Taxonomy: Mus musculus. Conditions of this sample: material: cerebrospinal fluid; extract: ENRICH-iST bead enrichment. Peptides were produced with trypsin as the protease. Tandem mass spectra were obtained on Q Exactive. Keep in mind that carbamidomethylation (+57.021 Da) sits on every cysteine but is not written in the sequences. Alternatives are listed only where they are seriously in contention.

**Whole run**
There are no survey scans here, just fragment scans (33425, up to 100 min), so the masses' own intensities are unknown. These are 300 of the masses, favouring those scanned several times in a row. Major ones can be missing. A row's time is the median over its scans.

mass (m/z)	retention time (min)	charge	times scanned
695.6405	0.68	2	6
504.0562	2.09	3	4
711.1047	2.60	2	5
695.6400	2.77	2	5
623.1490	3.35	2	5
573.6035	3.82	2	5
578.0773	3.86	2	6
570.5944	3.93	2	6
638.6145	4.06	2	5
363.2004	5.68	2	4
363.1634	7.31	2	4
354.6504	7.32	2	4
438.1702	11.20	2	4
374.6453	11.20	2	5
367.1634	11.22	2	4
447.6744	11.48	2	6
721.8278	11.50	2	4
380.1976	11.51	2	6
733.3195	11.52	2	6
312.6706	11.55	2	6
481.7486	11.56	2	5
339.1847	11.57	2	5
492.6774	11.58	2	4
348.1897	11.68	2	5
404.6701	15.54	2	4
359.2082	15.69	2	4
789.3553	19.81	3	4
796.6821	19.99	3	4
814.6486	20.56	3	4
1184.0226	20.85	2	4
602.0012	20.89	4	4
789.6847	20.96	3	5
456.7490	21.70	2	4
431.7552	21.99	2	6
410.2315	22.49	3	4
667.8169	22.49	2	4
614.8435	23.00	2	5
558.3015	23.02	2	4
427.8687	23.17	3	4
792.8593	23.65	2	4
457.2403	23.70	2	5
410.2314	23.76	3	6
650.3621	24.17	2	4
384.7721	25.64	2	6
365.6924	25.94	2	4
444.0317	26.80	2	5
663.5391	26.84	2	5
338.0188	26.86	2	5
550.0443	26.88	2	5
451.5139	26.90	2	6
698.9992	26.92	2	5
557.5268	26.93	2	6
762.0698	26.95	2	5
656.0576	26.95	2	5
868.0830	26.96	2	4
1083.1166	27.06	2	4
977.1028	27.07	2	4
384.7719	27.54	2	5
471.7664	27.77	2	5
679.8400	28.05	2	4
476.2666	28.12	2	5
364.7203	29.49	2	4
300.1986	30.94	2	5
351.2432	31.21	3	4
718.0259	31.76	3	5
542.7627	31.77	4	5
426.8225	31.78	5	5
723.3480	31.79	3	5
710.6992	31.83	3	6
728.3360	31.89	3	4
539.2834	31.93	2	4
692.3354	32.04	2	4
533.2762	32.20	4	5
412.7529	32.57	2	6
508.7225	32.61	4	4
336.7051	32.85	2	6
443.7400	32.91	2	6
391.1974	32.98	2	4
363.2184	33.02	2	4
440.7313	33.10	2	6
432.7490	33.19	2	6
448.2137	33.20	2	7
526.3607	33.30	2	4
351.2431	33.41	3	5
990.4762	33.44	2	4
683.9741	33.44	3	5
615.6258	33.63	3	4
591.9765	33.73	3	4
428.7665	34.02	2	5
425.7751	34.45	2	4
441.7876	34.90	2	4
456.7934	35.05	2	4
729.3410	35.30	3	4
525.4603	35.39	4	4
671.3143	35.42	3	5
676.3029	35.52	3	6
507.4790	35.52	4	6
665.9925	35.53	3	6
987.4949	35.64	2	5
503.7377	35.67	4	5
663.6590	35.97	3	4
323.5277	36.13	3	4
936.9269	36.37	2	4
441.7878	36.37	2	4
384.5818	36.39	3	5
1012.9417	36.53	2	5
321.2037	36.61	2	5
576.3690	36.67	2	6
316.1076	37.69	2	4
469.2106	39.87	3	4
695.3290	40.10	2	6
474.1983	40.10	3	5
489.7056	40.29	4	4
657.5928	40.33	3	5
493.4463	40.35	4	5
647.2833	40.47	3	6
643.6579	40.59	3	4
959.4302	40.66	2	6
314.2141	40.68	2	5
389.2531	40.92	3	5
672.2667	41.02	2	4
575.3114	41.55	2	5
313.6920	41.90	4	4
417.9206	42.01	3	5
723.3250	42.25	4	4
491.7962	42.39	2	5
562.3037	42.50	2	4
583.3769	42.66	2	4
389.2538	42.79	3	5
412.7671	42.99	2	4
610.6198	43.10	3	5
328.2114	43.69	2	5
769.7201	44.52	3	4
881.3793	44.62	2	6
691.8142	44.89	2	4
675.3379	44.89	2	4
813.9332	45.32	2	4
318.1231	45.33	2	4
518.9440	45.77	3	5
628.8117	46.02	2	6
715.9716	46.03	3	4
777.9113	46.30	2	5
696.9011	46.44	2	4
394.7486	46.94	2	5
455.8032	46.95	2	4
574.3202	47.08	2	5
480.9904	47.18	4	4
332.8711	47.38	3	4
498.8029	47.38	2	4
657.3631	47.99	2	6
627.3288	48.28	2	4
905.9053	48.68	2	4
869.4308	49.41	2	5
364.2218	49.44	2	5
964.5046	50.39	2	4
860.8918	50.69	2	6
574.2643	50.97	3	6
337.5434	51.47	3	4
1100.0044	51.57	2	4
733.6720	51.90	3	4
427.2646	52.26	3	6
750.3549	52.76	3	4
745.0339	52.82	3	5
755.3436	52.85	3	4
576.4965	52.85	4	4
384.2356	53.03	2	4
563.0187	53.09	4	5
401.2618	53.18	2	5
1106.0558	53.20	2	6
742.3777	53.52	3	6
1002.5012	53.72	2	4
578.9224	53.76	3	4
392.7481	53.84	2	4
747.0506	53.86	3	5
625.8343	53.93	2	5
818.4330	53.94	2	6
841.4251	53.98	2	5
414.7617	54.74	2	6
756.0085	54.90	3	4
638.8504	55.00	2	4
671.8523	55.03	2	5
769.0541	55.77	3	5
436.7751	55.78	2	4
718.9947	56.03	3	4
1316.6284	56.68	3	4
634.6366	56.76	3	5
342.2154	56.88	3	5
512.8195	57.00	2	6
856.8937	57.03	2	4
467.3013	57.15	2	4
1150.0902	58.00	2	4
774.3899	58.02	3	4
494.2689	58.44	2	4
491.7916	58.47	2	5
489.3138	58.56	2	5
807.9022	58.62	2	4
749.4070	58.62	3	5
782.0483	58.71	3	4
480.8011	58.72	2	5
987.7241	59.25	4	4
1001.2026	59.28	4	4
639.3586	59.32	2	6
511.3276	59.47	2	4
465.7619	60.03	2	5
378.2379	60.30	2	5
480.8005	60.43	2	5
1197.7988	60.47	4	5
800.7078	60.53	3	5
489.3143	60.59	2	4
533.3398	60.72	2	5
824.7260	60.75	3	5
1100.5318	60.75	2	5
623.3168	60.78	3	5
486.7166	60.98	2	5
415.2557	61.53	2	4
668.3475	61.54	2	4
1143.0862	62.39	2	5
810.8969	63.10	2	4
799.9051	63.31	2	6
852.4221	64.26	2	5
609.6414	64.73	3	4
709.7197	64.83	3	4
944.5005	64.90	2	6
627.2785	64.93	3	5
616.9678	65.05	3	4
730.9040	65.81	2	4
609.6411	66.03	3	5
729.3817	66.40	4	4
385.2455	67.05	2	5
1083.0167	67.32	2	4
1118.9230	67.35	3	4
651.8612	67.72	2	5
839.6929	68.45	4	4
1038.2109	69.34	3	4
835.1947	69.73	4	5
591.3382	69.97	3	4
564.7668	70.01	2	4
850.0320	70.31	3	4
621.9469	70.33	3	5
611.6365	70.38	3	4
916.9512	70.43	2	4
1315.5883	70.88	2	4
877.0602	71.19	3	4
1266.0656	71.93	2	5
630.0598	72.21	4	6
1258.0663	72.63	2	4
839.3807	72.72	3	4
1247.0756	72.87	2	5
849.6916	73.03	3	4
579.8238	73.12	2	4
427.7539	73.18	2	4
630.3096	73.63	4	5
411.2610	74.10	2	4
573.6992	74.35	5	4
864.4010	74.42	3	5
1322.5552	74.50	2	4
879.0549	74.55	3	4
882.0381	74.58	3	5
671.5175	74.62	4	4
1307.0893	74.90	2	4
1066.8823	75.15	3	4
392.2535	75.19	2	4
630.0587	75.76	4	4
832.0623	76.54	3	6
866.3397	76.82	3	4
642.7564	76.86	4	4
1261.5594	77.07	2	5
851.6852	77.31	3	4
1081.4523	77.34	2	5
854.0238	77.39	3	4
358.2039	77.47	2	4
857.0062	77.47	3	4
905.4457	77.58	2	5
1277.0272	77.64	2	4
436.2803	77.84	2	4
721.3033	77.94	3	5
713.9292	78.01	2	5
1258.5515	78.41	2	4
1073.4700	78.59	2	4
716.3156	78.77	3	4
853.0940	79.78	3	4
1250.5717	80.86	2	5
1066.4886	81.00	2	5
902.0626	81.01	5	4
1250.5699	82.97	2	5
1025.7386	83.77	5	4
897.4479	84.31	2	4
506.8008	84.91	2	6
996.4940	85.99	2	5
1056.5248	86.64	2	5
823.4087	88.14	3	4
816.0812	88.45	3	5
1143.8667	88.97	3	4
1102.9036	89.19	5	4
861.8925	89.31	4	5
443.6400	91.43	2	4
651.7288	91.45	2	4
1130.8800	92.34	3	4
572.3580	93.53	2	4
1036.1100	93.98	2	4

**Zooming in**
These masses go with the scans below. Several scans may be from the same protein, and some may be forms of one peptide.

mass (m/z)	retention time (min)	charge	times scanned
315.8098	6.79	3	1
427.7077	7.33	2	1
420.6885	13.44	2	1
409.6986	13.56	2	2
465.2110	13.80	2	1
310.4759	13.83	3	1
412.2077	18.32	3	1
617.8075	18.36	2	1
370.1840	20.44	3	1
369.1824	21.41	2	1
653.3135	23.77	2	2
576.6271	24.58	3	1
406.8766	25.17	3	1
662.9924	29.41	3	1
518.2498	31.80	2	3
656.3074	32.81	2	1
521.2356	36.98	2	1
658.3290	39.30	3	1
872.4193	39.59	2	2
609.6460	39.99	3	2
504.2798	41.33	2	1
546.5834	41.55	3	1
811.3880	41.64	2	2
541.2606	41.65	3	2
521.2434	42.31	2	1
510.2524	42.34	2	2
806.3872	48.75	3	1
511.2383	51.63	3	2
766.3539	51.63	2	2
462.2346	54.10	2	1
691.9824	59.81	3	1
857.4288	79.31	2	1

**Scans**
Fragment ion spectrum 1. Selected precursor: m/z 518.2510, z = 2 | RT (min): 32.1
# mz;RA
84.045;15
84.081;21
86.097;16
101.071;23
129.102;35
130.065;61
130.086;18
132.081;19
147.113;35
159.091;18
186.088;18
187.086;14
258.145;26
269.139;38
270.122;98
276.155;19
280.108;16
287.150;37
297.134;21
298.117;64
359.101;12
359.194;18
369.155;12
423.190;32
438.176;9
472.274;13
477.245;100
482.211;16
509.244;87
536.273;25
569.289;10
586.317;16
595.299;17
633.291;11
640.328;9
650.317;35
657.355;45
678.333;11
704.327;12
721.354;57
Peak labels: y1 147.113, y2 276.155, y3 423.190, y4 536.273, y5 650.317, y6 721.354, y1-H2O 129.102, y1-NH3 130.086, y2-H2O 258.145, y3-CH4SO 359.194, y4-CH4SO 472.274, y5-CH4SO 586.317, y5-NH3 633.291, y6-CH4SO 657.355, y6-NH3 704.327, b2-H2O 297.134, b2-NH3 298.117, b3-NH3 369.155, b4-H2O 482.211, b5-H2O 595.299, a1 101.071, a2 287.150, prec-H2O^2+ 509.244, int. AN 186.088, Imm-E-H2O 84.045, Imm-K-NH3 84.081, Imm-L/I 86.097, Imm-W 159.091
Suggested sequence: QWANLM[+15.9949]EK
ID confidence: very strong
Other contenders: none in contention
Source protein: Apolipoprotein E (Apoe, P08226)

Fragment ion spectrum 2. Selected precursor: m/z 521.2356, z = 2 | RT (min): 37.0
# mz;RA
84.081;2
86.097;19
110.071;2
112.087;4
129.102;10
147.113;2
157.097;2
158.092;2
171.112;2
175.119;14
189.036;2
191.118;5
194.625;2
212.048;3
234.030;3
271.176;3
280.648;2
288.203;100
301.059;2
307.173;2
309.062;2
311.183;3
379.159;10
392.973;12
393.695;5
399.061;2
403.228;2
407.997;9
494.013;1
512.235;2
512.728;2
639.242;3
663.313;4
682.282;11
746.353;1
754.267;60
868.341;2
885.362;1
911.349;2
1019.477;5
Peak labels: y1 175.119, y2 288.203, y3 403.228, y5 663.313, b2 171.112, b4 379.159, b6 639.242, b7 754.267, y1-NH3 158.092, y2-NH3 271.176, y8-NH3 911.349, prec-H2O^2+ 512.235, Imm-L/I 86.097, Imm-R-NH3 112.087
Suggested sequence: LGADMEDLR + a sodium ion in place of a proton (+21.982 Da) (site open)
ID confidence: strong
Other contenders: none in contention
Source protein: Apolipoprotein E (Apoe, P08226)

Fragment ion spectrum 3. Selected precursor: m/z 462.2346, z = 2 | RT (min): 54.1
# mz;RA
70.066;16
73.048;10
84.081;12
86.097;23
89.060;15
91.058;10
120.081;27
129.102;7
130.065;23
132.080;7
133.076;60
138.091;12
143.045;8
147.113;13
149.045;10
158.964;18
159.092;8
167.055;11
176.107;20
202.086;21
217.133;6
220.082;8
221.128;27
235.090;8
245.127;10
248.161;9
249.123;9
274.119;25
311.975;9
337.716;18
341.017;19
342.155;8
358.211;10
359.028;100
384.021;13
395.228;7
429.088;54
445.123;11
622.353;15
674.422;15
Peak labels: y1 147.113, y2 248.161, y3 395.228, y5 622.353, y1-H2O 129.102, a2 274.119, Imm-K-NH3 84.081, Imm-L/I 86.097, Imm-F 120.081, Imm-W 159.092
Suggested sequence: DWNIFTK
ID confidence: strong
Other contenders: none in contention
Source protein: Macrophage colony-stimulating factor 1 (Csf1, P07141)

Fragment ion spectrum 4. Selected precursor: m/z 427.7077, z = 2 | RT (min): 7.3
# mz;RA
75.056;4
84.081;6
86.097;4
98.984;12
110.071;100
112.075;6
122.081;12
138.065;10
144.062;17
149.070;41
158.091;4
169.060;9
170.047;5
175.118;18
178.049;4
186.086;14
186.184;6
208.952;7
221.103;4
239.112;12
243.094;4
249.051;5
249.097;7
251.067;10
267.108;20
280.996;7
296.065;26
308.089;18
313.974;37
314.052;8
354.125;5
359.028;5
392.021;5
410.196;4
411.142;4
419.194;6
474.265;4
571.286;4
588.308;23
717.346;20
Peak labels: y1 175.118, y4 474.265, y5 588.308, y6 717.346, b2 267.108, y1-NH3 158.091, y5-NH3 571.286, b2-H2O 249.097, a2 239.112, prec-NH3^2+ 419.194, Imm-L/I 86.097, Imm-H 110.071
Suggested sequence: HENGIER
ID confidence: very strong
Other contenders: none in contention
Source protein: Tumor necrosis factor receptor superfamily member 21 (Tnfrsf21, Q9EPU5)

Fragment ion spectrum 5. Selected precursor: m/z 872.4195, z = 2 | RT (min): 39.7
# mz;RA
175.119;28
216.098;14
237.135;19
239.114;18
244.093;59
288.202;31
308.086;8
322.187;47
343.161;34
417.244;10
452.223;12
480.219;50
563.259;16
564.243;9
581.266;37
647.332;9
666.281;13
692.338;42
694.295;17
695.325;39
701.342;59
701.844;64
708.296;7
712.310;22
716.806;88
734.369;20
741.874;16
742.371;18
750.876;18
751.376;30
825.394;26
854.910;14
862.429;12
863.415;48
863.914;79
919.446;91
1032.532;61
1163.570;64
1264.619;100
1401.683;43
Peak labels: y1 175.119, y2 288.202, y3 417.244, y5 647.332, y6 734.369, y7 862.429, y8 919.446, y9 1032.532, y10 1163.570, y11 1264.619, y12 1401.683, y12^2+ 701.342, y13^2+ 750.876, b2 244.093, b3 343.161, b4 480.219, b5 581.266, b6 712.310, b7 825.394, y12-H2O^2+ 692.338, y13-H2O^2+ 741.874, b5-H2O 563.259, b5-NH3 564.243, b6-H2O 694.295, a2 216.098, a4 452.223, prec-H2O^2+ 863.415, prec-NH3^2+ 863.914, int. VH 237.135, int. HT 239.114, y12^2+ isotope 701.844, y13-H2O^2+ isotope 742.371, y13^2+ isotope 751.376
Suggested sequence: NEVHTMLGQSTEEIR
ID confidence: very strong
Other contenders: none in contention
Source protein: Apolipoprotein E (Apoe, P08226)

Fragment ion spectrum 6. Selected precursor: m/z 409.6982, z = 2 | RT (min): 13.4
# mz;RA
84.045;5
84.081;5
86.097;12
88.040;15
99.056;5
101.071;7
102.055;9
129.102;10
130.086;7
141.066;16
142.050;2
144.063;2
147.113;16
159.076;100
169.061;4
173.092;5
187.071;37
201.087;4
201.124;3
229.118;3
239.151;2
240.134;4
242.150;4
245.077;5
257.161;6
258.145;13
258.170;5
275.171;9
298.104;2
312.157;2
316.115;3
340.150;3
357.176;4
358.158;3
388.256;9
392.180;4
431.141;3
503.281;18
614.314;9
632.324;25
Peak labels: y1 147.113, y2 275.171, y3 388.256, y4 503.281, y5 632.324, b2 187.071, b3 316.115, b4 431.141, y1-H2O 129.102, y1-NH3 130.086, y2-H2O 257.161, y2-NH3 258.145, y5-H2O 614.314, b2-H2O 169.061, b3-H2O 298.104, a1 88.040, a2 159.076, int. AE-CO 173.092, int. AE 201.087, int. DL-CO 201.124, int. DL 229.118, int. LQ 242.150, int. ED 245.077, int. DLQ 357.176, Imm-E-H2O 84.045, Imm-K-NH3 84.081, Imm-L/I 86.097, Imm-Q 101.071, Imm-E 102.055
Suggested sequence: DAEDLQK
ID confidence: very strong
Other contenders: none in contention
Source protein: Apolipoprotein E (Apoe, P08226)

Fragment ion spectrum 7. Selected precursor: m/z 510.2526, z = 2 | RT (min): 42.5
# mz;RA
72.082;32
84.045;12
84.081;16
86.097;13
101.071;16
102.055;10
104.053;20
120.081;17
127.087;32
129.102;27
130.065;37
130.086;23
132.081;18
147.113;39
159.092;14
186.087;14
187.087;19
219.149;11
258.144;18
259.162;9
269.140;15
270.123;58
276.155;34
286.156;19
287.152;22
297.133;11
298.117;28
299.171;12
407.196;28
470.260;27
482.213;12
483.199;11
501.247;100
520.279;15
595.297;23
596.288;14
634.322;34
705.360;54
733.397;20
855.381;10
Against scan 1, the neutral mass is about 16.00 Da lighter. Recurring here: that scan's y1 and y2. Shifted by that mass: scan 1's y3 to 407.196, y4 to 520.279, y5 to 634.322, y6 to 705.360.
Peak labels: y1 147.113, y2 276.155, y3 407.196, y4 520.279, y5 634.322, y6 705.360, y1-H2O 129.102, y1-NH3 130.086, y2-H2O 258.144, b2-H2O 297.133, b2-NH3 298.117, b4-H2O 482.213, b4-NH3 483.199, b5-H2O 595.297, b5-NH3 596.288, b7-H2O 855.381, a1 101.071, a2 287.152, prec-H2O^2+ 501.247, int. AN 186.087, int. ANL 299.171, Imm-E-H2O 84.045, Imm-K-NH3 84.081, Imm-L/I 86.097, Imm-E 102.055, Imm-M 104.053, Imm-W 159.092
Suggested sequence: QWANLMEK
ID confidence: very strong
Other contenders: none in contention
Source protein: Apolipoprotein E (Apoe, P08226)

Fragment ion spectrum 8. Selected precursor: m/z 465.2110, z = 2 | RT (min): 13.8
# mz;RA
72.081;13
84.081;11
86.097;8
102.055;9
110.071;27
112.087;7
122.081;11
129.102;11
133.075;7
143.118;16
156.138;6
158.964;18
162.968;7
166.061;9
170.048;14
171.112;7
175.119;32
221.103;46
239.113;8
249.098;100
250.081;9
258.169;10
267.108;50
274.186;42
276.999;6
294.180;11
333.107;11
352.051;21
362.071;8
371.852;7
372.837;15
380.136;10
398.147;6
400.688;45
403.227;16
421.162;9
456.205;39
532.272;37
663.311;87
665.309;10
Peak labels: y1 175.119, y2 274.186, y3 403.227, y4 532.272, y5 663.311, y6^2+ 400.688, b2 267.108, b3 398.147, b2-H2O 249.098, b3-H2O 380.136, a1 102.055, a2 239.113, prec-H2O^2+ 456.205, Imm-V 72.081, Imm-H 110.071, Imm-R-NH3 112.087
Suggested sequence: EHMEEVR
ID confidence: very strong
Other contenders: none in contention
Source protein: Apolipoprotein E (Apoe, P08226)

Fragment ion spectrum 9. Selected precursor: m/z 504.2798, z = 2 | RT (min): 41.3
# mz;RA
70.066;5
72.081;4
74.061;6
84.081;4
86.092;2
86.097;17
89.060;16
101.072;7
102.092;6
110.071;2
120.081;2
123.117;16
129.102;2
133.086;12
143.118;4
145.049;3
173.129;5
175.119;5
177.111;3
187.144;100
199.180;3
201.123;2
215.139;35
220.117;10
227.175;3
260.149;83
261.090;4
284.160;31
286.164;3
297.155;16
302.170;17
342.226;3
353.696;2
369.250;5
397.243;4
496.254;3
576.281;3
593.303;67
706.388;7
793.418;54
Peak labels: y1 175.119, y4 496.254, y5 593.303, y5^2+ 297.155, y6 706.388, y6^2+ 353.696, y7 793.418, b2 215.139, b3 302.170, y5-NH3 576.281, b3-H2O 284.160, b4-H2O 397.243, a1 74.061, a2 187.144, int. LS-CO 173.129, int. LS 201.123, Imm-P 70.066, Imm-L/I 86.097
Suggested sequence: TLSLPGTYR
ID confidence: very strong
Other contenders: none in contention
Source protein: Tumor necrosis factor receptor superfamily member 21 (Tnfrsf21, Q9EPU5)

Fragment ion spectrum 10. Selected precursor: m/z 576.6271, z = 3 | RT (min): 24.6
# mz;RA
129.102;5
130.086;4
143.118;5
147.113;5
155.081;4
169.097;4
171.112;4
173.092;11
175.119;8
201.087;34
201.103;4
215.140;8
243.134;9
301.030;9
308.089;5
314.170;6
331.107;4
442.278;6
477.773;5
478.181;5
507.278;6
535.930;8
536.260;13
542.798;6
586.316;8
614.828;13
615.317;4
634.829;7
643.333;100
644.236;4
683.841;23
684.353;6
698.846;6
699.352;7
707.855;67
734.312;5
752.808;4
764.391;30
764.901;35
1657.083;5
Peak labels: y1 175.119, y4 442.278, y10^2+ 507.278, y11^2+ 542.798, y12^2+ 586.316, y13^2+ 614.828, y14^2+ 643.333, y15^2+ 707.855, y16^2+ 764.391, b2 201.087, b3 314.170, y14-NH3^2+ 634.829, y15-H2O^2+ 698.846, y15-NH3^2+ 699.352, a2 173.092, int. VA-CO 143.118, int. VA 171.112, int. EL-CO 215.140, int. EL 243.134
Suggested sequence: AELEGGSASEGAARPVAR
ID confidence: very strong
Other contenders: none in contention
Source protein: Macrophage colony-stimulating factor 1 (Csf1, P07141)

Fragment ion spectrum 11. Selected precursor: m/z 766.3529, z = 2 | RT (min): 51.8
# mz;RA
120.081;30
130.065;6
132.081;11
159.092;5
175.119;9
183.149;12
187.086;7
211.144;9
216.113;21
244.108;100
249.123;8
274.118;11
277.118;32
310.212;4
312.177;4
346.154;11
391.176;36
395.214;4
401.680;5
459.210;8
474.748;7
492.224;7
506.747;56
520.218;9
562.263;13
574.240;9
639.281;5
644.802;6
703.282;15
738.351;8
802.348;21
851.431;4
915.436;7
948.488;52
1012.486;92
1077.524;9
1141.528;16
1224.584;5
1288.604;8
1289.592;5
Peak labels: y1 175.119, y2 312.177, y3 459.210, y4 574.240, y5 703.282, y6 802.348, y6^2+ 401.680, y7 915.436, y8 1012.486, y8^2+ 506.747, y9 1141.528, y10 1288.604, y10^2+ 644.802, b2 244.108, b3 391.176, b4 520.218, y3-CH4SO 395.214, y5-CH4SO 639.281, y6-CH4SO 738.351, y7-CH4SO 851.431, y8-CH4SO 948.488, y8-CH4SO^2+ 474.748, y9-CH4SO 1077.524, y9-H2O^2+ 562.263, a2 216.113, a4 492.224, int. PI-CO 183.149, int. PI 211.144, int. FE-CO 249.123, int. FE 277.118, int. PIV 310.212, Imm-F 120.081, Imm-W 159.092
Suggested sequence: GWFEPIVEDM[+15.9949]HR
ID confidence: very strong
Other contenders: none in contention
Source protein: Apolipoprotein E (Apoe, P08226)

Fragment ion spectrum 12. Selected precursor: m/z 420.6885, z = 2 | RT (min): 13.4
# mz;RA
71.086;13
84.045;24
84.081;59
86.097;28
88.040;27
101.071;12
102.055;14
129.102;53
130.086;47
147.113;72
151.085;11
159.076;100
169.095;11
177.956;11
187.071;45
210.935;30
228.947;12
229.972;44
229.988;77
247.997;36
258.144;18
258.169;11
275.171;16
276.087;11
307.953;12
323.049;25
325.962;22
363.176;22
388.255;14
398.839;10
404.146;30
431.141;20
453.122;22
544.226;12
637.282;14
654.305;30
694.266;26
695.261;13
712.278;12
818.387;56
Compared with scan 6, the neutral mass is about 21.98 Da heavier. Shared peaks include that scan's b2, y1, y2 and y3. Shifted by that mass: that scan's b4 to 453.122, y5 to 654.305.
Peak labels: y1 147.113, y2 275.171, y3 388.255, y5 654.305, y6^2+ 363.176, b2 187.071, b4 453.122, b6 694.266, y1-H2O 129.102, y1-NH3 130.086, y2-NH3 258.144, y5-NH3 637.282, a1 88.040, a2 159.076, Imm-E-H2O 84.045, Imm-K-NH3 84.081, Imm-L/I 86.097, Imm-Q 101.071, Imm-E 102.055
Suggested sequence: DAEDLQK + a sodium ion in place of a proton (+21.982 Da) (site open)
ID confidence: strong
Other contenders: none in contention
Source protein: Apolipoprotein E (Apoe, P08226)

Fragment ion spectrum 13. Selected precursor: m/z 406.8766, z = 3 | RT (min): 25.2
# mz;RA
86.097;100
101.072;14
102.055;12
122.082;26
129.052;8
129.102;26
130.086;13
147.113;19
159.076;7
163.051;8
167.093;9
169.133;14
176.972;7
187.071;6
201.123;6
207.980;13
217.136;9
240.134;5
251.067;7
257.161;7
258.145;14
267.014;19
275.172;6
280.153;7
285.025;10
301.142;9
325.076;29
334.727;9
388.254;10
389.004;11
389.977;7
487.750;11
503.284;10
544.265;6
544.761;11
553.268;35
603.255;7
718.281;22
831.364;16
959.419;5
Against scan 6, the neutral mass is about 400.23 Da heavier. Recurring here: scan 6's y1, y2, y3 and y4. Shifted by that mass: that scan's b4 to 831.364 (b7 here).
Peak labels: y1 147.113, y2 275.172, y3 388.254, y4 503.284, y8^2+ 487.750, y9^2+ 553.268, b3^2+ 201.123, b7 831.364, y1-H2O 129.102, y1-NH3 130.086, y2-H2O 257.161, y2-NH3 258.145, y9-H2O^2+ 544.265, y9-NH3^2+ 544.761, a2 217.136, int. DA-CO 159.076, int. DA 187.071, Imm-L/I 86.097, Imm-Q 101.072, Imm-E 102.055
Suggested sequence: LMRDAEDLQK
ID confidence: very strong
Other contenders: none in contention
Source protein: Apolipoprotein E (Apoe, P08226)

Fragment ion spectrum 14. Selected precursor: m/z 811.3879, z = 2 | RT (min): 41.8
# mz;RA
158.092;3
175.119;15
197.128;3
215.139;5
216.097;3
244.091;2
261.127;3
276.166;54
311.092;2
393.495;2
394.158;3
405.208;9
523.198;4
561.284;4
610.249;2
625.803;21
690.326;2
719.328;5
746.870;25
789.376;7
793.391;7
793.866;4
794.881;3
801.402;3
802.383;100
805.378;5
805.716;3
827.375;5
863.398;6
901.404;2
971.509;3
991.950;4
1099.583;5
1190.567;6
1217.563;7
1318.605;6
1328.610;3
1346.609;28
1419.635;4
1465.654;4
Peak labels: y1 175.119, y2 276.166, y3 405.208, y7 801.402, y9 971.509, y10 1099.583, y12^2+ 690.326, y13^2+ 746.870, b3 394.158, b4 523.198, b11 1217.563, b12 1346.609, y1-NH3 158.092, b8-NH3 901.404, b12-H2O 1328.610, a2 215.139, a12 1318.605, prec-H2O^2+ 802.383, int. PV 197.128
Suggested sequence: ELEEQLGPVAEETR and a sodium ion in place of a proton (+21.982 Da), position not fixed by the fragments
ID confidence: strong
Other contenders: none in contention
Source protein: Apolipoprotein E (Apoe, P08226)

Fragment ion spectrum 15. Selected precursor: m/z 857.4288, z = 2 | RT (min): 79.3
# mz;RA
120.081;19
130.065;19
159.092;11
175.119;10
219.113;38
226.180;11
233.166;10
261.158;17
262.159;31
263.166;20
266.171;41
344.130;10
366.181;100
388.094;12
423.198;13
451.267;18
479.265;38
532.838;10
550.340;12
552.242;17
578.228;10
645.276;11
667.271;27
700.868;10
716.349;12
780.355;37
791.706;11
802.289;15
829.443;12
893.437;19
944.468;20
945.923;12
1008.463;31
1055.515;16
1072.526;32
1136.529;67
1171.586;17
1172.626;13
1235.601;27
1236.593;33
Peak labels: y1 175.119, y3 423.198, y4 552.242, y5 667.271, y6 780.355, y7 893.437, y8 1008.463, y9 1136.529, y10 1235.601, b2 219.113, b3 366.181, b4 479.265, y7-CH4SO 829.443, y8-CH4SO 944.468, y9-CH4SO 1072.526, y10-CH4SO 1171.586, a4 451.267, int. FL-CO 233.166, int. FL 261.158, Imm-F 120.081
Suggested sequence: AFFLVQDIIDETM[+15.9949]R
ID confidence: very strong
Other contenders: none in contention
Source protein: Macrophage colony-stimulating factor 1 (Csf1, P07141)

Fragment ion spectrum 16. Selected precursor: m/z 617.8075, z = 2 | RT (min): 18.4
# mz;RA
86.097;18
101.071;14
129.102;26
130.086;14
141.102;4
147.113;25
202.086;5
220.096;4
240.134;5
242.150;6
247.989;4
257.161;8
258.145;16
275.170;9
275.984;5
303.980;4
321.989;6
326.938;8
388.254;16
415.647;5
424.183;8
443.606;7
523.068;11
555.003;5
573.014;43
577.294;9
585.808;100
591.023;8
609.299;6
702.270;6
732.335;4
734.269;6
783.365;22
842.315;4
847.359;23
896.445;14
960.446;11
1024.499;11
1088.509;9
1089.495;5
Relative to scan 13, this peptide measures about 15.99 Da heavier. The peaks in common include scan 13's y1, y2 and y3. Shifted by that mass: scan 13's b7 to 847.359.
Peak labels: y1 147.113, y2 275.170, y3 388.254, b6 732.335, b7 847.359, b7^2+ 424.183, b8 960.446, b9 1088.509, y1-H2O 129.102, y1-NH3 130.086, y2-H2O 257.161, y2-NH3 258.145, b7-CH4SO 783.365, b8-CH4SO 896.445, b9-CH4SO 1024.499, prec-CH4SO^2+ 585.808, prec-NH3^2+ 609.299, Imm-L/I 86.097, Imm-Q 101.071
Suggested sequence: LM[+15.9949]RDAEDLQK
ID confidence: strong
Other contenders: none in contention
Source protein: Apolipoprotein E (Apoe, P08226)

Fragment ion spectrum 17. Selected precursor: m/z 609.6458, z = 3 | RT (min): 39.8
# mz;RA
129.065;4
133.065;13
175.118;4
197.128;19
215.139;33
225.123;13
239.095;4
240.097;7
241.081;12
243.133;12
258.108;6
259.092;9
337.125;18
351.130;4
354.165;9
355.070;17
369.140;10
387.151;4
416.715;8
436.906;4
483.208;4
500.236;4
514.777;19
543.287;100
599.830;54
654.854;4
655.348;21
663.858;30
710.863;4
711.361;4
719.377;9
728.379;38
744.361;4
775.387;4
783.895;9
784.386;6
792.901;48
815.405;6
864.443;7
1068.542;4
Peak labels: y1 175.118, y7^2+ 416.715, y9^2+ 514.777, y10^2+ 543.287, y11^2+ 599.830, y12^2+ 663.858, y13^2+ 728.379, y14^2+ 792.901, b2 243.133, y6-NH3 744.361, y7-NH3 815.405, y10-NH3 1068.542, y12-H2O^2+ 654.854, y12-NH3^2+ 655.348, y13-H2O^2+ 719.377, y14-H2O^2+ 783.895, y14-NH3^2+ 784.386, b2-H2O 225.123, b3-H2O 354.165, b4-H2O 483.208, a2 215.139, int. PV 197.128, int. EQ-H2O 240.097, int. EE-H2O 241.081, int. EQ 258.108, int. EE 259.092, int. EEQ-H2O 369.140, int. EEQ 387.151, int. LEEQ 500.236
Suggested sequence: ELEEQLGPVAEETRAR
ID confidence: very strong
Other contenders: none in contention
Source protein: Apolipoprotein E (Apoe, P08226)

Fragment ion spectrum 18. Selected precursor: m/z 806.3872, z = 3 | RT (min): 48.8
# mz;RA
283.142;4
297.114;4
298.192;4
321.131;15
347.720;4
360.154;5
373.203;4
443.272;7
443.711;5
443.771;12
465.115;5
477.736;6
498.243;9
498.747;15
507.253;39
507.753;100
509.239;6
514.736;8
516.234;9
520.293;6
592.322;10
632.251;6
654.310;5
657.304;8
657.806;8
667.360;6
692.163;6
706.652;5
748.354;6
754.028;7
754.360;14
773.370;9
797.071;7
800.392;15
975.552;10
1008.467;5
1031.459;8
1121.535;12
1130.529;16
Peak labels: no ion series assigned
Suggested sequence: no confident match

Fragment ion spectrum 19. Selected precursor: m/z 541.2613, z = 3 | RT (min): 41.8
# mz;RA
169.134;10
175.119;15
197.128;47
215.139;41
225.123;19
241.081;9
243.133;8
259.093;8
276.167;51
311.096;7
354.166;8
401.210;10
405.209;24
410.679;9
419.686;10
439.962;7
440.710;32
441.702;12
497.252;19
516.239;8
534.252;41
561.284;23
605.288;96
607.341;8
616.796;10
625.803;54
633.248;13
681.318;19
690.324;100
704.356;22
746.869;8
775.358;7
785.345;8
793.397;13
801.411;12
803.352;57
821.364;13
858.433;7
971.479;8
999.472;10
Peak labels: no ion series assigned
Suggested sequence: no reliable match

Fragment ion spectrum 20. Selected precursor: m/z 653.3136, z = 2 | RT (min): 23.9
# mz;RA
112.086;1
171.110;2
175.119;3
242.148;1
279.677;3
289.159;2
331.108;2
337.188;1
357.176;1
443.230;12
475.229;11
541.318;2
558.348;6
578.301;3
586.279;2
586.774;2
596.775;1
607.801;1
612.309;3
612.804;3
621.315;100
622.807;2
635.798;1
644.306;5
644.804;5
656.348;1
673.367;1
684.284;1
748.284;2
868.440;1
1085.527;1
Peak labels: y1 175.119, y2 289.159, y4 558.348, y5 673.367, y5^2+ 337.188, y7^2+ 475.229, y10^2+ 596.775, b2 171.110, b3 242.148, b4 357.176, b7 748.284, y4-NH3 541.318, y5-NH3 656.348, y7-CH4SO^2+ 443.230, b7-CH4SO 684.284, prec-CH4SO^2+ 621.315, prec-H2O^2+ 644.306, prec-NH3^2+ 644.804, Imm-R-NH3 112.086
Suggested sequence: LGADM[+15.9949]EDLRNR
ID confidence: very strong
Other contenders: none in contention
Source protein: Apolipoprotein E (Apoe, P08226)

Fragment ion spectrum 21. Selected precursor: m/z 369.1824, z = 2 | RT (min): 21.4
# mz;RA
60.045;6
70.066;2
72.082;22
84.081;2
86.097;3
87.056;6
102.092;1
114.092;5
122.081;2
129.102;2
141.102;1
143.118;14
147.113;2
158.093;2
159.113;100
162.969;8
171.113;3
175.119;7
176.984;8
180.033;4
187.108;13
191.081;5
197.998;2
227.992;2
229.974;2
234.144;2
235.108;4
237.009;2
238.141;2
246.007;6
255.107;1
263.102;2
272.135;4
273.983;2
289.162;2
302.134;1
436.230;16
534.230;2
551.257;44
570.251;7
Peak labels: y1 175.119, y3 289.162, y4 436.230, y5 551.257, b2 187.108, b3 302.134, y1-NH3 158.093, y3-NH3 272.135, y5-NH3 534.230, a2 159.113, int. DF-CO 235.108, int. DF 263.102, Imm-S 60.045, Imm-V 72.082
Suggested sequence: VSDFGGR
ID confidence: strong
Other contenders: none in contention
Source protein: Replication protein A 70 kDa DNA-binding subunit (Rpa1, Q8VEE4)

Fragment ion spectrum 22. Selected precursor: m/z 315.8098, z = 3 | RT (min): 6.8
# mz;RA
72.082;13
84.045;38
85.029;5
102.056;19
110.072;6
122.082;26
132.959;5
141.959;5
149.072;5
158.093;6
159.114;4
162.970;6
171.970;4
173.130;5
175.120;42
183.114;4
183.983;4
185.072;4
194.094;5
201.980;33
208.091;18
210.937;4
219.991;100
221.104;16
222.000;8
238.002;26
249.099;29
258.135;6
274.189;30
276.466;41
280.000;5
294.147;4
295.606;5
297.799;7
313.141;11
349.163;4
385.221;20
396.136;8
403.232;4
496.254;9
Relative to scan 8, the neutral mass is about 16.00 Da heavier. Shared peaks include scan 8's y1, y2 and y3.
Peak labels: y1 175.120, y2 274.189, y3 403.232, y1-NH3 158.093, y3-H2O 385.221, b2-H2O 249.099, b3-H2O 396.136, a1 102.056, Imm-V 72.082, Imm-E-H2O 84.045, Imm-H 110.072
Suggested sequence: EHM[+15.9949]EEVR
ID confidence: strong
Other contenders: none in contention
Source protein: Apolipoprotein E (Apoe, P08226)

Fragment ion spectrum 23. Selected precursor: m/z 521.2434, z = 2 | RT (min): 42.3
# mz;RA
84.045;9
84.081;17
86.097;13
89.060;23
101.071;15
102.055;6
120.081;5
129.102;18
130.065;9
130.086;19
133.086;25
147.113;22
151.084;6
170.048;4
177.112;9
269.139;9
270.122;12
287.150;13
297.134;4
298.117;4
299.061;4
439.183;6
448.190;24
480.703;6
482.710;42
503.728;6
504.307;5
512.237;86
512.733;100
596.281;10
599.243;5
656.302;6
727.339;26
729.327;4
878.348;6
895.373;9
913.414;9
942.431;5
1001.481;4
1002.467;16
Relative to scan 7, this peptide measures about 21.98 Da heavier. The peaks in common include that scan's y1. Moved by the same mass: scan 7's y5 to 656.302, y6 to 727.339.
Peak labels: y1 147.113, y5 656.302, y6 727.339, y7 913.414, b7 895.373, y1-H2O 129.102, y1-NH3 130.086, b2-H2O 297.134, b2-NH3 298.117, b5-NH3 596.281, b7-NH3 878.348, a1 101.071, a2 287.150, prec-H2O^2+ 512.237, prec-NH3^2+ 512.733, Imm-Q-NH3 84.045, Imm-K-NH3 84.081, Imm-L/I 86.097
Suggested sequence: QWANLMEK + a sodium ion in place of a proton (+21.982 Da) (site open)
ID confidence: strong
Other contenders: none in contention
Source protein: Apolipoprotein E (Apoe, P08226)

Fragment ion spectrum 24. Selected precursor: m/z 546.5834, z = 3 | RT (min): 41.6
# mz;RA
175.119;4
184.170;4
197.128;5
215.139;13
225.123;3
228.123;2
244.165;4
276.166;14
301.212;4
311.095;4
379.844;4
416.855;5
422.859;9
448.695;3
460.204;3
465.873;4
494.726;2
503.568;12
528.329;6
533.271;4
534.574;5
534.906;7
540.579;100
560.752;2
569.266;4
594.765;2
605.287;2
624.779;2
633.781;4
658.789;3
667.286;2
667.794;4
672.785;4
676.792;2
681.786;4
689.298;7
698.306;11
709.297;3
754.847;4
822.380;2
Peak labels: no ion series assigned
Suggested sequence: unknown

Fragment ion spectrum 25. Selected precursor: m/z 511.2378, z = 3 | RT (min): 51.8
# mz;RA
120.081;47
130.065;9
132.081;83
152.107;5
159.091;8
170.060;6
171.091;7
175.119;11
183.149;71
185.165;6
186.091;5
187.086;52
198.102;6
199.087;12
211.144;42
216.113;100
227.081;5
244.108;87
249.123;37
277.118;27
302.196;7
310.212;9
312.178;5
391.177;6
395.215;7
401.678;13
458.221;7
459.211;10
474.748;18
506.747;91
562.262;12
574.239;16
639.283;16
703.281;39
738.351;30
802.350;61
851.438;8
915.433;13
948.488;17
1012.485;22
The same neutral mass as scan 11, in a different charge state and at about the same time. The peaks in common include that scan's y3, y4, y5, y6, y6^2+, y7, y8 and y8^2+.
Peak labels: y1 175.119, y2 312.178, y3 459.211, y4 574.239, y5 703.281, y6 802.350, y6^2+ 401.678, y7 915.433, y7^2+ 458.221, y8 1012.485, y8^2+ 506.747, b2 244.108, b3 391.177, y3-CH4SO 395.215, y5-CH4SO 639.283, y6-CH4SO 738.351, y7-CH4SO 851.438, y8-CH4SO 948.488, y8-CH4SO^2+ 474.748, y9-H2O^2+ 562.262, a2 216.113, int. PI-CO 183.149, int. PI 211.144, int. FE-CO 249.123, int. FE 277.118, int. PIV 310.212, Imm-F 120.081, Imm-W 159.091
Suggested sequence: GWFEPIVEDM[+15.9949]HR
ID confidence: very strong
Other contenders: none in contention
Source protein: Apolipoprotein E (Apoe, P08226)

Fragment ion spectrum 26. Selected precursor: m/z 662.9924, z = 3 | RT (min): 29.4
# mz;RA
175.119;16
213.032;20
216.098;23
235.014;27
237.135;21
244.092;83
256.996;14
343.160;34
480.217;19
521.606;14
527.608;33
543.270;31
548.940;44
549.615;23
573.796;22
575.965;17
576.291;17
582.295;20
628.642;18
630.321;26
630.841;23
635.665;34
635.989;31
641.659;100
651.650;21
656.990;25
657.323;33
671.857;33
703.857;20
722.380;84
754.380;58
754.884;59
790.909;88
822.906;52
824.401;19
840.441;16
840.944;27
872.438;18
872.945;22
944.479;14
Against scan 5, the neutral mass is about 243.13 Da heavier. Recurring here: scan 5's b2, b3, b4 and y1. Moved by the same mass, divided by the ion's charge: scan 5's y12^2+ to 822.906 (y14^2+ here), y13^2+ to 872.438 (y15^2+ here).
Peak labels: y1 175.119, y10^2+ 573.796, y12^2+ 703.857, y13^2+ 754.380, y14^2+ 822.906, y14^3+ 548.940, y15^2+ 872.438, b2 244.092, b3 343.160, b4 480.217, y8-NH3 944.479, y12-CH4SO^2+ 671.857, y13-CH4SO^2+ 722.380, y14-CH4SO^2+ 790.909, y15-CH4SO^2+ 840.441, a2 216.098, prec-CH4SO^3+ 641.659, prec-H2O^3+ 656.990, prec-NH3^3+ 657.323, y13^2+ isotope 754.884, y15-CH4SO^2+ isotope 840.944, y15^2+ isotope 872.945
Suggested sequence: NEVHTM[+15.9949]LGQSTEEIRAR
ID confidence: strong
Other contenders: none in contention
Source protein: Apolipoprotein E (Apoe, P08226)

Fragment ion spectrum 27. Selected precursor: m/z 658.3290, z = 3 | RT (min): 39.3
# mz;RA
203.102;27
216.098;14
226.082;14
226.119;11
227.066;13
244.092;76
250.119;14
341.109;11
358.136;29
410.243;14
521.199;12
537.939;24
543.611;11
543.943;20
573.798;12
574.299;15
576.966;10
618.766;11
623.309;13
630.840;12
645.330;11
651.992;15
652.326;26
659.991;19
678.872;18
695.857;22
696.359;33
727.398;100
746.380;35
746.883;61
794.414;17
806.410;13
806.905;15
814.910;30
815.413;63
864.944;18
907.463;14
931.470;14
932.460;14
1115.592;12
Peak labels: y10^2+ 573.798, y12^2+ 695.857, y13^2+ 746.380, y14^2+ 814.910, y14^3+ 543.611, b2 244.092, b2-H2O 226.082, b2-NH3 227.066, a2 216.098, y14^3+ isotope 543.943, y10^2+ isotope 574.299, y12^2+ isotope 696.359, y13^2+ isotope 746.883, y14^2+ isotope 815.413
Suggested sequence: NEVHTMLGQSTEEIRAR isolated at M+2
ID confidence: strong
Other contenders: none in contention
Source protein: Apolipoprotein E (Apoe, P08226)

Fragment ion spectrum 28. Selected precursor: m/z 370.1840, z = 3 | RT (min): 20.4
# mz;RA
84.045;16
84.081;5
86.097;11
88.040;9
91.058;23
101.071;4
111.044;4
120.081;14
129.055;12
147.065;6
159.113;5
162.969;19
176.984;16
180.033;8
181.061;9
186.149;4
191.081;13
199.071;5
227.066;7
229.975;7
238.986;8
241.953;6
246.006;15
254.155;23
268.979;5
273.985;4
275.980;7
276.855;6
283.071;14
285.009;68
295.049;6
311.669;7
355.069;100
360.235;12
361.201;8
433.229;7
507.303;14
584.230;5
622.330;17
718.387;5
Peak labels: y3 360.235, y4 507.303, y4^2+ 254.155, y5 622.330, y5^2+ 311.669, y6^2+ 361.201, y8^2+ 433.229, b2-NH3 227.066, b6-H2O 584.230, a1 101.071, Imm-Q-NH3 84.045, Imm-K-NH3 84.081, Imm-D 88.040, Imm-F 120.081
Suggested sequence: QDGSVDFGRK
ID confidence: very strong
Other contenders: none in contention
Source protein: Fibrinogen beta chain (Fgb, Q8K0E8)

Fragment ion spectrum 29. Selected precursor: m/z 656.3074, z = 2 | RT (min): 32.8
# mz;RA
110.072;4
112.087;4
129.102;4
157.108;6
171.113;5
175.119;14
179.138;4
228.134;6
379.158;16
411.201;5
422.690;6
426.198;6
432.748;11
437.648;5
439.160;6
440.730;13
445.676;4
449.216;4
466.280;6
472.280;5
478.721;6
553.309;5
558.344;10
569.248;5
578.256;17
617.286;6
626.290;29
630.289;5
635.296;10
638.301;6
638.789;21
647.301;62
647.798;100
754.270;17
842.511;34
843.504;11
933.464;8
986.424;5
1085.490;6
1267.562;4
Peak labels: y1 175.119, y4 558.344, y7 933.464, b2 171.113, b4 379.158, b7 754.270, b10^2+ 569.248, y1-H2O 157.108, prec-H2O^2+ 647.301, prec-NH3^2+ 647.798, Imm-R-NH3 112.087
Suggested sequence: LGADMEDLRNR, carrying a sodium ion in place of a proton (+21.982 Da) at an undetermined site
ID confidence: very weak
Other contenders: none in contention
Source protein: Apolipoprotein E (Apoe, P08226), if the peptide is right

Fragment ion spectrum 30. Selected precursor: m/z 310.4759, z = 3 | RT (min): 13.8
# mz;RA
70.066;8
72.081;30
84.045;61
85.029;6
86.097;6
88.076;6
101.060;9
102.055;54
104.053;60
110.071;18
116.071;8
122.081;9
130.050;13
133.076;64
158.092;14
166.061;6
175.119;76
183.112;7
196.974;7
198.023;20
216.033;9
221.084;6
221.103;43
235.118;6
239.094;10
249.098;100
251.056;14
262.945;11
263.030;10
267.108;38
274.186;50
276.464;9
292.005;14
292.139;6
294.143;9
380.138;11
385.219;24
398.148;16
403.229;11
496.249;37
The same neutral mass as scan 8, at another charge and at about the same time. The peaks in common include that scan's b2, b3, y1, y2 and y3.
Peak labels: y1 175.119, y2 274.186, y3 403.229, b2 267.108, b3 398.148, y1-NH3 158.092, y3-H2O 385.219, b2-H2O 249.098, b3-H2O 380.138, a1 102.055, Imm-V 72.081, Imm-E-H2O 84.045, Imm-M 104.053, Imm-H 110.071
Suggested sequence: EHMEEVR
ID confidence: very strong
Other contenders: none in contention
Source protein: Apolipoprotein E (Apoe, P08226)

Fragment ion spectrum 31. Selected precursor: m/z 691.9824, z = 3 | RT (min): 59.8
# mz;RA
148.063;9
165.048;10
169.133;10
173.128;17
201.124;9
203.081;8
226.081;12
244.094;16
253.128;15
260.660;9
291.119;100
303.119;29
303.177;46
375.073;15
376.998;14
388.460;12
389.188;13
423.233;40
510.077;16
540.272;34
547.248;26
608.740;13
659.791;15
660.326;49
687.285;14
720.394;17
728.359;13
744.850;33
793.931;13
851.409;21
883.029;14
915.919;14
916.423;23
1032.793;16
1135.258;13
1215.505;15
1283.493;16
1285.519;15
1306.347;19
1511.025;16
Peak labels: y2 303.177, y4 547.248, y5 660.326, y12^2+ 744.850, y14^2+ 851.409, y15^2+ 915.919, b2 244.094, b2-H2O 226.081, b11-H2O 1283.493, y15^2+ isotope 916.423
Suggested sequence: ENENVINEYSSILEDQR and a sodium ion in place of a proton (+21.982 Da), position not fixed by the fragments
ID confidence: weak
Other contenders: none in contention
Source protein: Fibrinogen beta chain (Fgb, Q8K0E8), if the peptide is right

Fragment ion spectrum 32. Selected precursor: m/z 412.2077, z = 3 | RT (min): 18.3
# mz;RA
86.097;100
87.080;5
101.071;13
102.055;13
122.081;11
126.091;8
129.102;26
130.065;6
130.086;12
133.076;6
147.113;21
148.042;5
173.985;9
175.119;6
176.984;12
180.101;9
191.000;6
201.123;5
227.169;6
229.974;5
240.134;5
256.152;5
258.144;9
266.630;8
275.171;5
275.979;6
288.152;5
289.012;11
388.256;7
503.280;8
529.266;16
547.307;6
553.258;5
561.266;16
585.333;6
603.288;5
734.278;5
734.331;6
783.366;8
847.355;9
Same neutral mass as scan 16, at another charge and at about the same time. Recurring here: that scan's b7, y1, y2 and y3.
Peak labels: y1 147.113, y2 275.171, y3 388.256, y4 503.280, y9^2+ 561.266, b4^2+ 266.630, b5 603.288, b7 847.355, y1-H2O 129.102, y1-NH3 130.086, y2-NH3 258.144, y9-CH4SO^2+ 529.266, b7-CH4SO 783.366, Imm-L/I 86.097, Imm-Q 101.071, Imm-E 102.055
Suggested sequence: LM[+15.9949]RDAEDLQK
ID confidence: very strong
Other contenders: none in contention
Source protein: Apolipoprotein E (Apoe, P08226)

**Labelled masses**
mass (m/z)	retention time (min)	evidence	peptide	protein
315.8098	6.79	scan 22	EHM[+15.9949]EEVR	Apoe
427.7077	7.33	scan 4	HENGIER	Tnfrsf21
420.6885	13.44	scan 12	DAEDLQK plus a sodium ion in place of a proton (+21.982 Da), site not determined	Apoe
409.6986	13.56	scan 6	DAEDLQK	Apoe
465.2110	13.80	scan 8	EHMEEVR	Apoe
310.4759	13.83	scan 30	EHMEEVR	Apoe
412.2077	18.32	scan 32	LM[+15.9949]RDAEDLQK	Apoe
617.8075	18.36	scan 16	LM[+15.9949]RDAEDLQK	Apoe
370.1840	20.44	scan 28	QDGSVDFGRK	Fgb
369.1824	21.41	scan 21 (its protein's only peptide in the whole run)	VSDFGGR	Rpa1 (rests on one peptide)
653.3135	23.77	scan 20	LGADM[+15.9949]EDLRNR	Apoe
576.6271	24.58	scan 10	AELEGGSASEGAARPVAR	Csf1
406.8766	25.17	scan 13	LMRDAEDLQK	Apoe
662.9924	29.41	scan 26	NEVHTM[+15.9949]LGQSTEEIRAR	Apoe
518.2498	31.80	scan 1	QWANLM[+15.9949]EK	Apoe
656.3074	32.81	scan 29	LGADMEDLRNR + a sodium ion in place of a proton (+21.982 Da) (site open) (only a guess)	Apoe, if the peptide is right
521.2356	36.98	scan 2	LGADMEDLR with a sodium ion in place of a proton (+21.982 Da); the site is not settled	Apoe
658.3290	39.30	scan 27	NEVHTMLGQSTEEIRAR isolated at M+2	Apoe
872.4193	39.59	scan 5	NEVHTMLGQSTEEIR	Apoe
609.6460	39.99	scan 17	ELEEQLGPVAEETRAR	Apoe
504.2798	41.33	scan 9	TLSLPGTYR	Tnfrsf21
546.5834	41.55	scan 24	not assigned	-
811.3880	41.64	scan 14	ELEEQLGPVAEETR + a sodium ion in place of a proton (+21.982 Da) (site open)	Apoe
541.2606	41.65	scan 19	not assigned	-
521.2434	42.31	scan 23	QWANLMEK with a sodium ion in place of a proton (+21.982 Da); the site is not settled	Apoe
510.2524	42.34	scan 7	QWANLMEK	Apoe
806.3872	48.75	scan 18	not assigned	-
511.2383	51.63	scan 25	GWFEPIVEDM[+15.9949]HR	Apoe
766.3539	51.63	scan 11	GWFEPIVEDM[+15.9949]HR	Apoe
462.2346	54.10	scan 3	DWNIFTK	Csf1
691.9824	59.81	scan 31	ENENVINEYSSILEDQR with a sodium ion in place of a proton (+21.982 Da) (unlocalised) (only a guess)	Fgb, if the peptide is right
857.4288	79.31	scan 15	AFFLVQDIIDETM[+15.9949]R	Csf1

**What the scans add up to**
- Scans 1, 2, 5, 6, 7, 8, 11, 12, 13, 14, 16, 17, 20, 22, 23, 25, 26, 27, 30 and 32: 11 peptides of Apolipoprotein E (Apoe, P08226). These scans cover residues 87-102, 114-124, 130-146, 158-167, 244-250 and 273-292 of its 311 residues. Scan 29 may belong here too.
- Scans 3, 10 and 15: 3 peptides of Macrophage colony-stimulating factor 1 (Csf1, P07141). These scans cover residues 85-98, 163-169 and 450-467 of its 552 residues.
- Scans 4 and 9: 2 peptides of Tumor necrosis factor receptor superfamily member 21 (Tnfrsf21, Q9EPU5). These scans cover residues 47-55 and 99-105 of its 655 residues.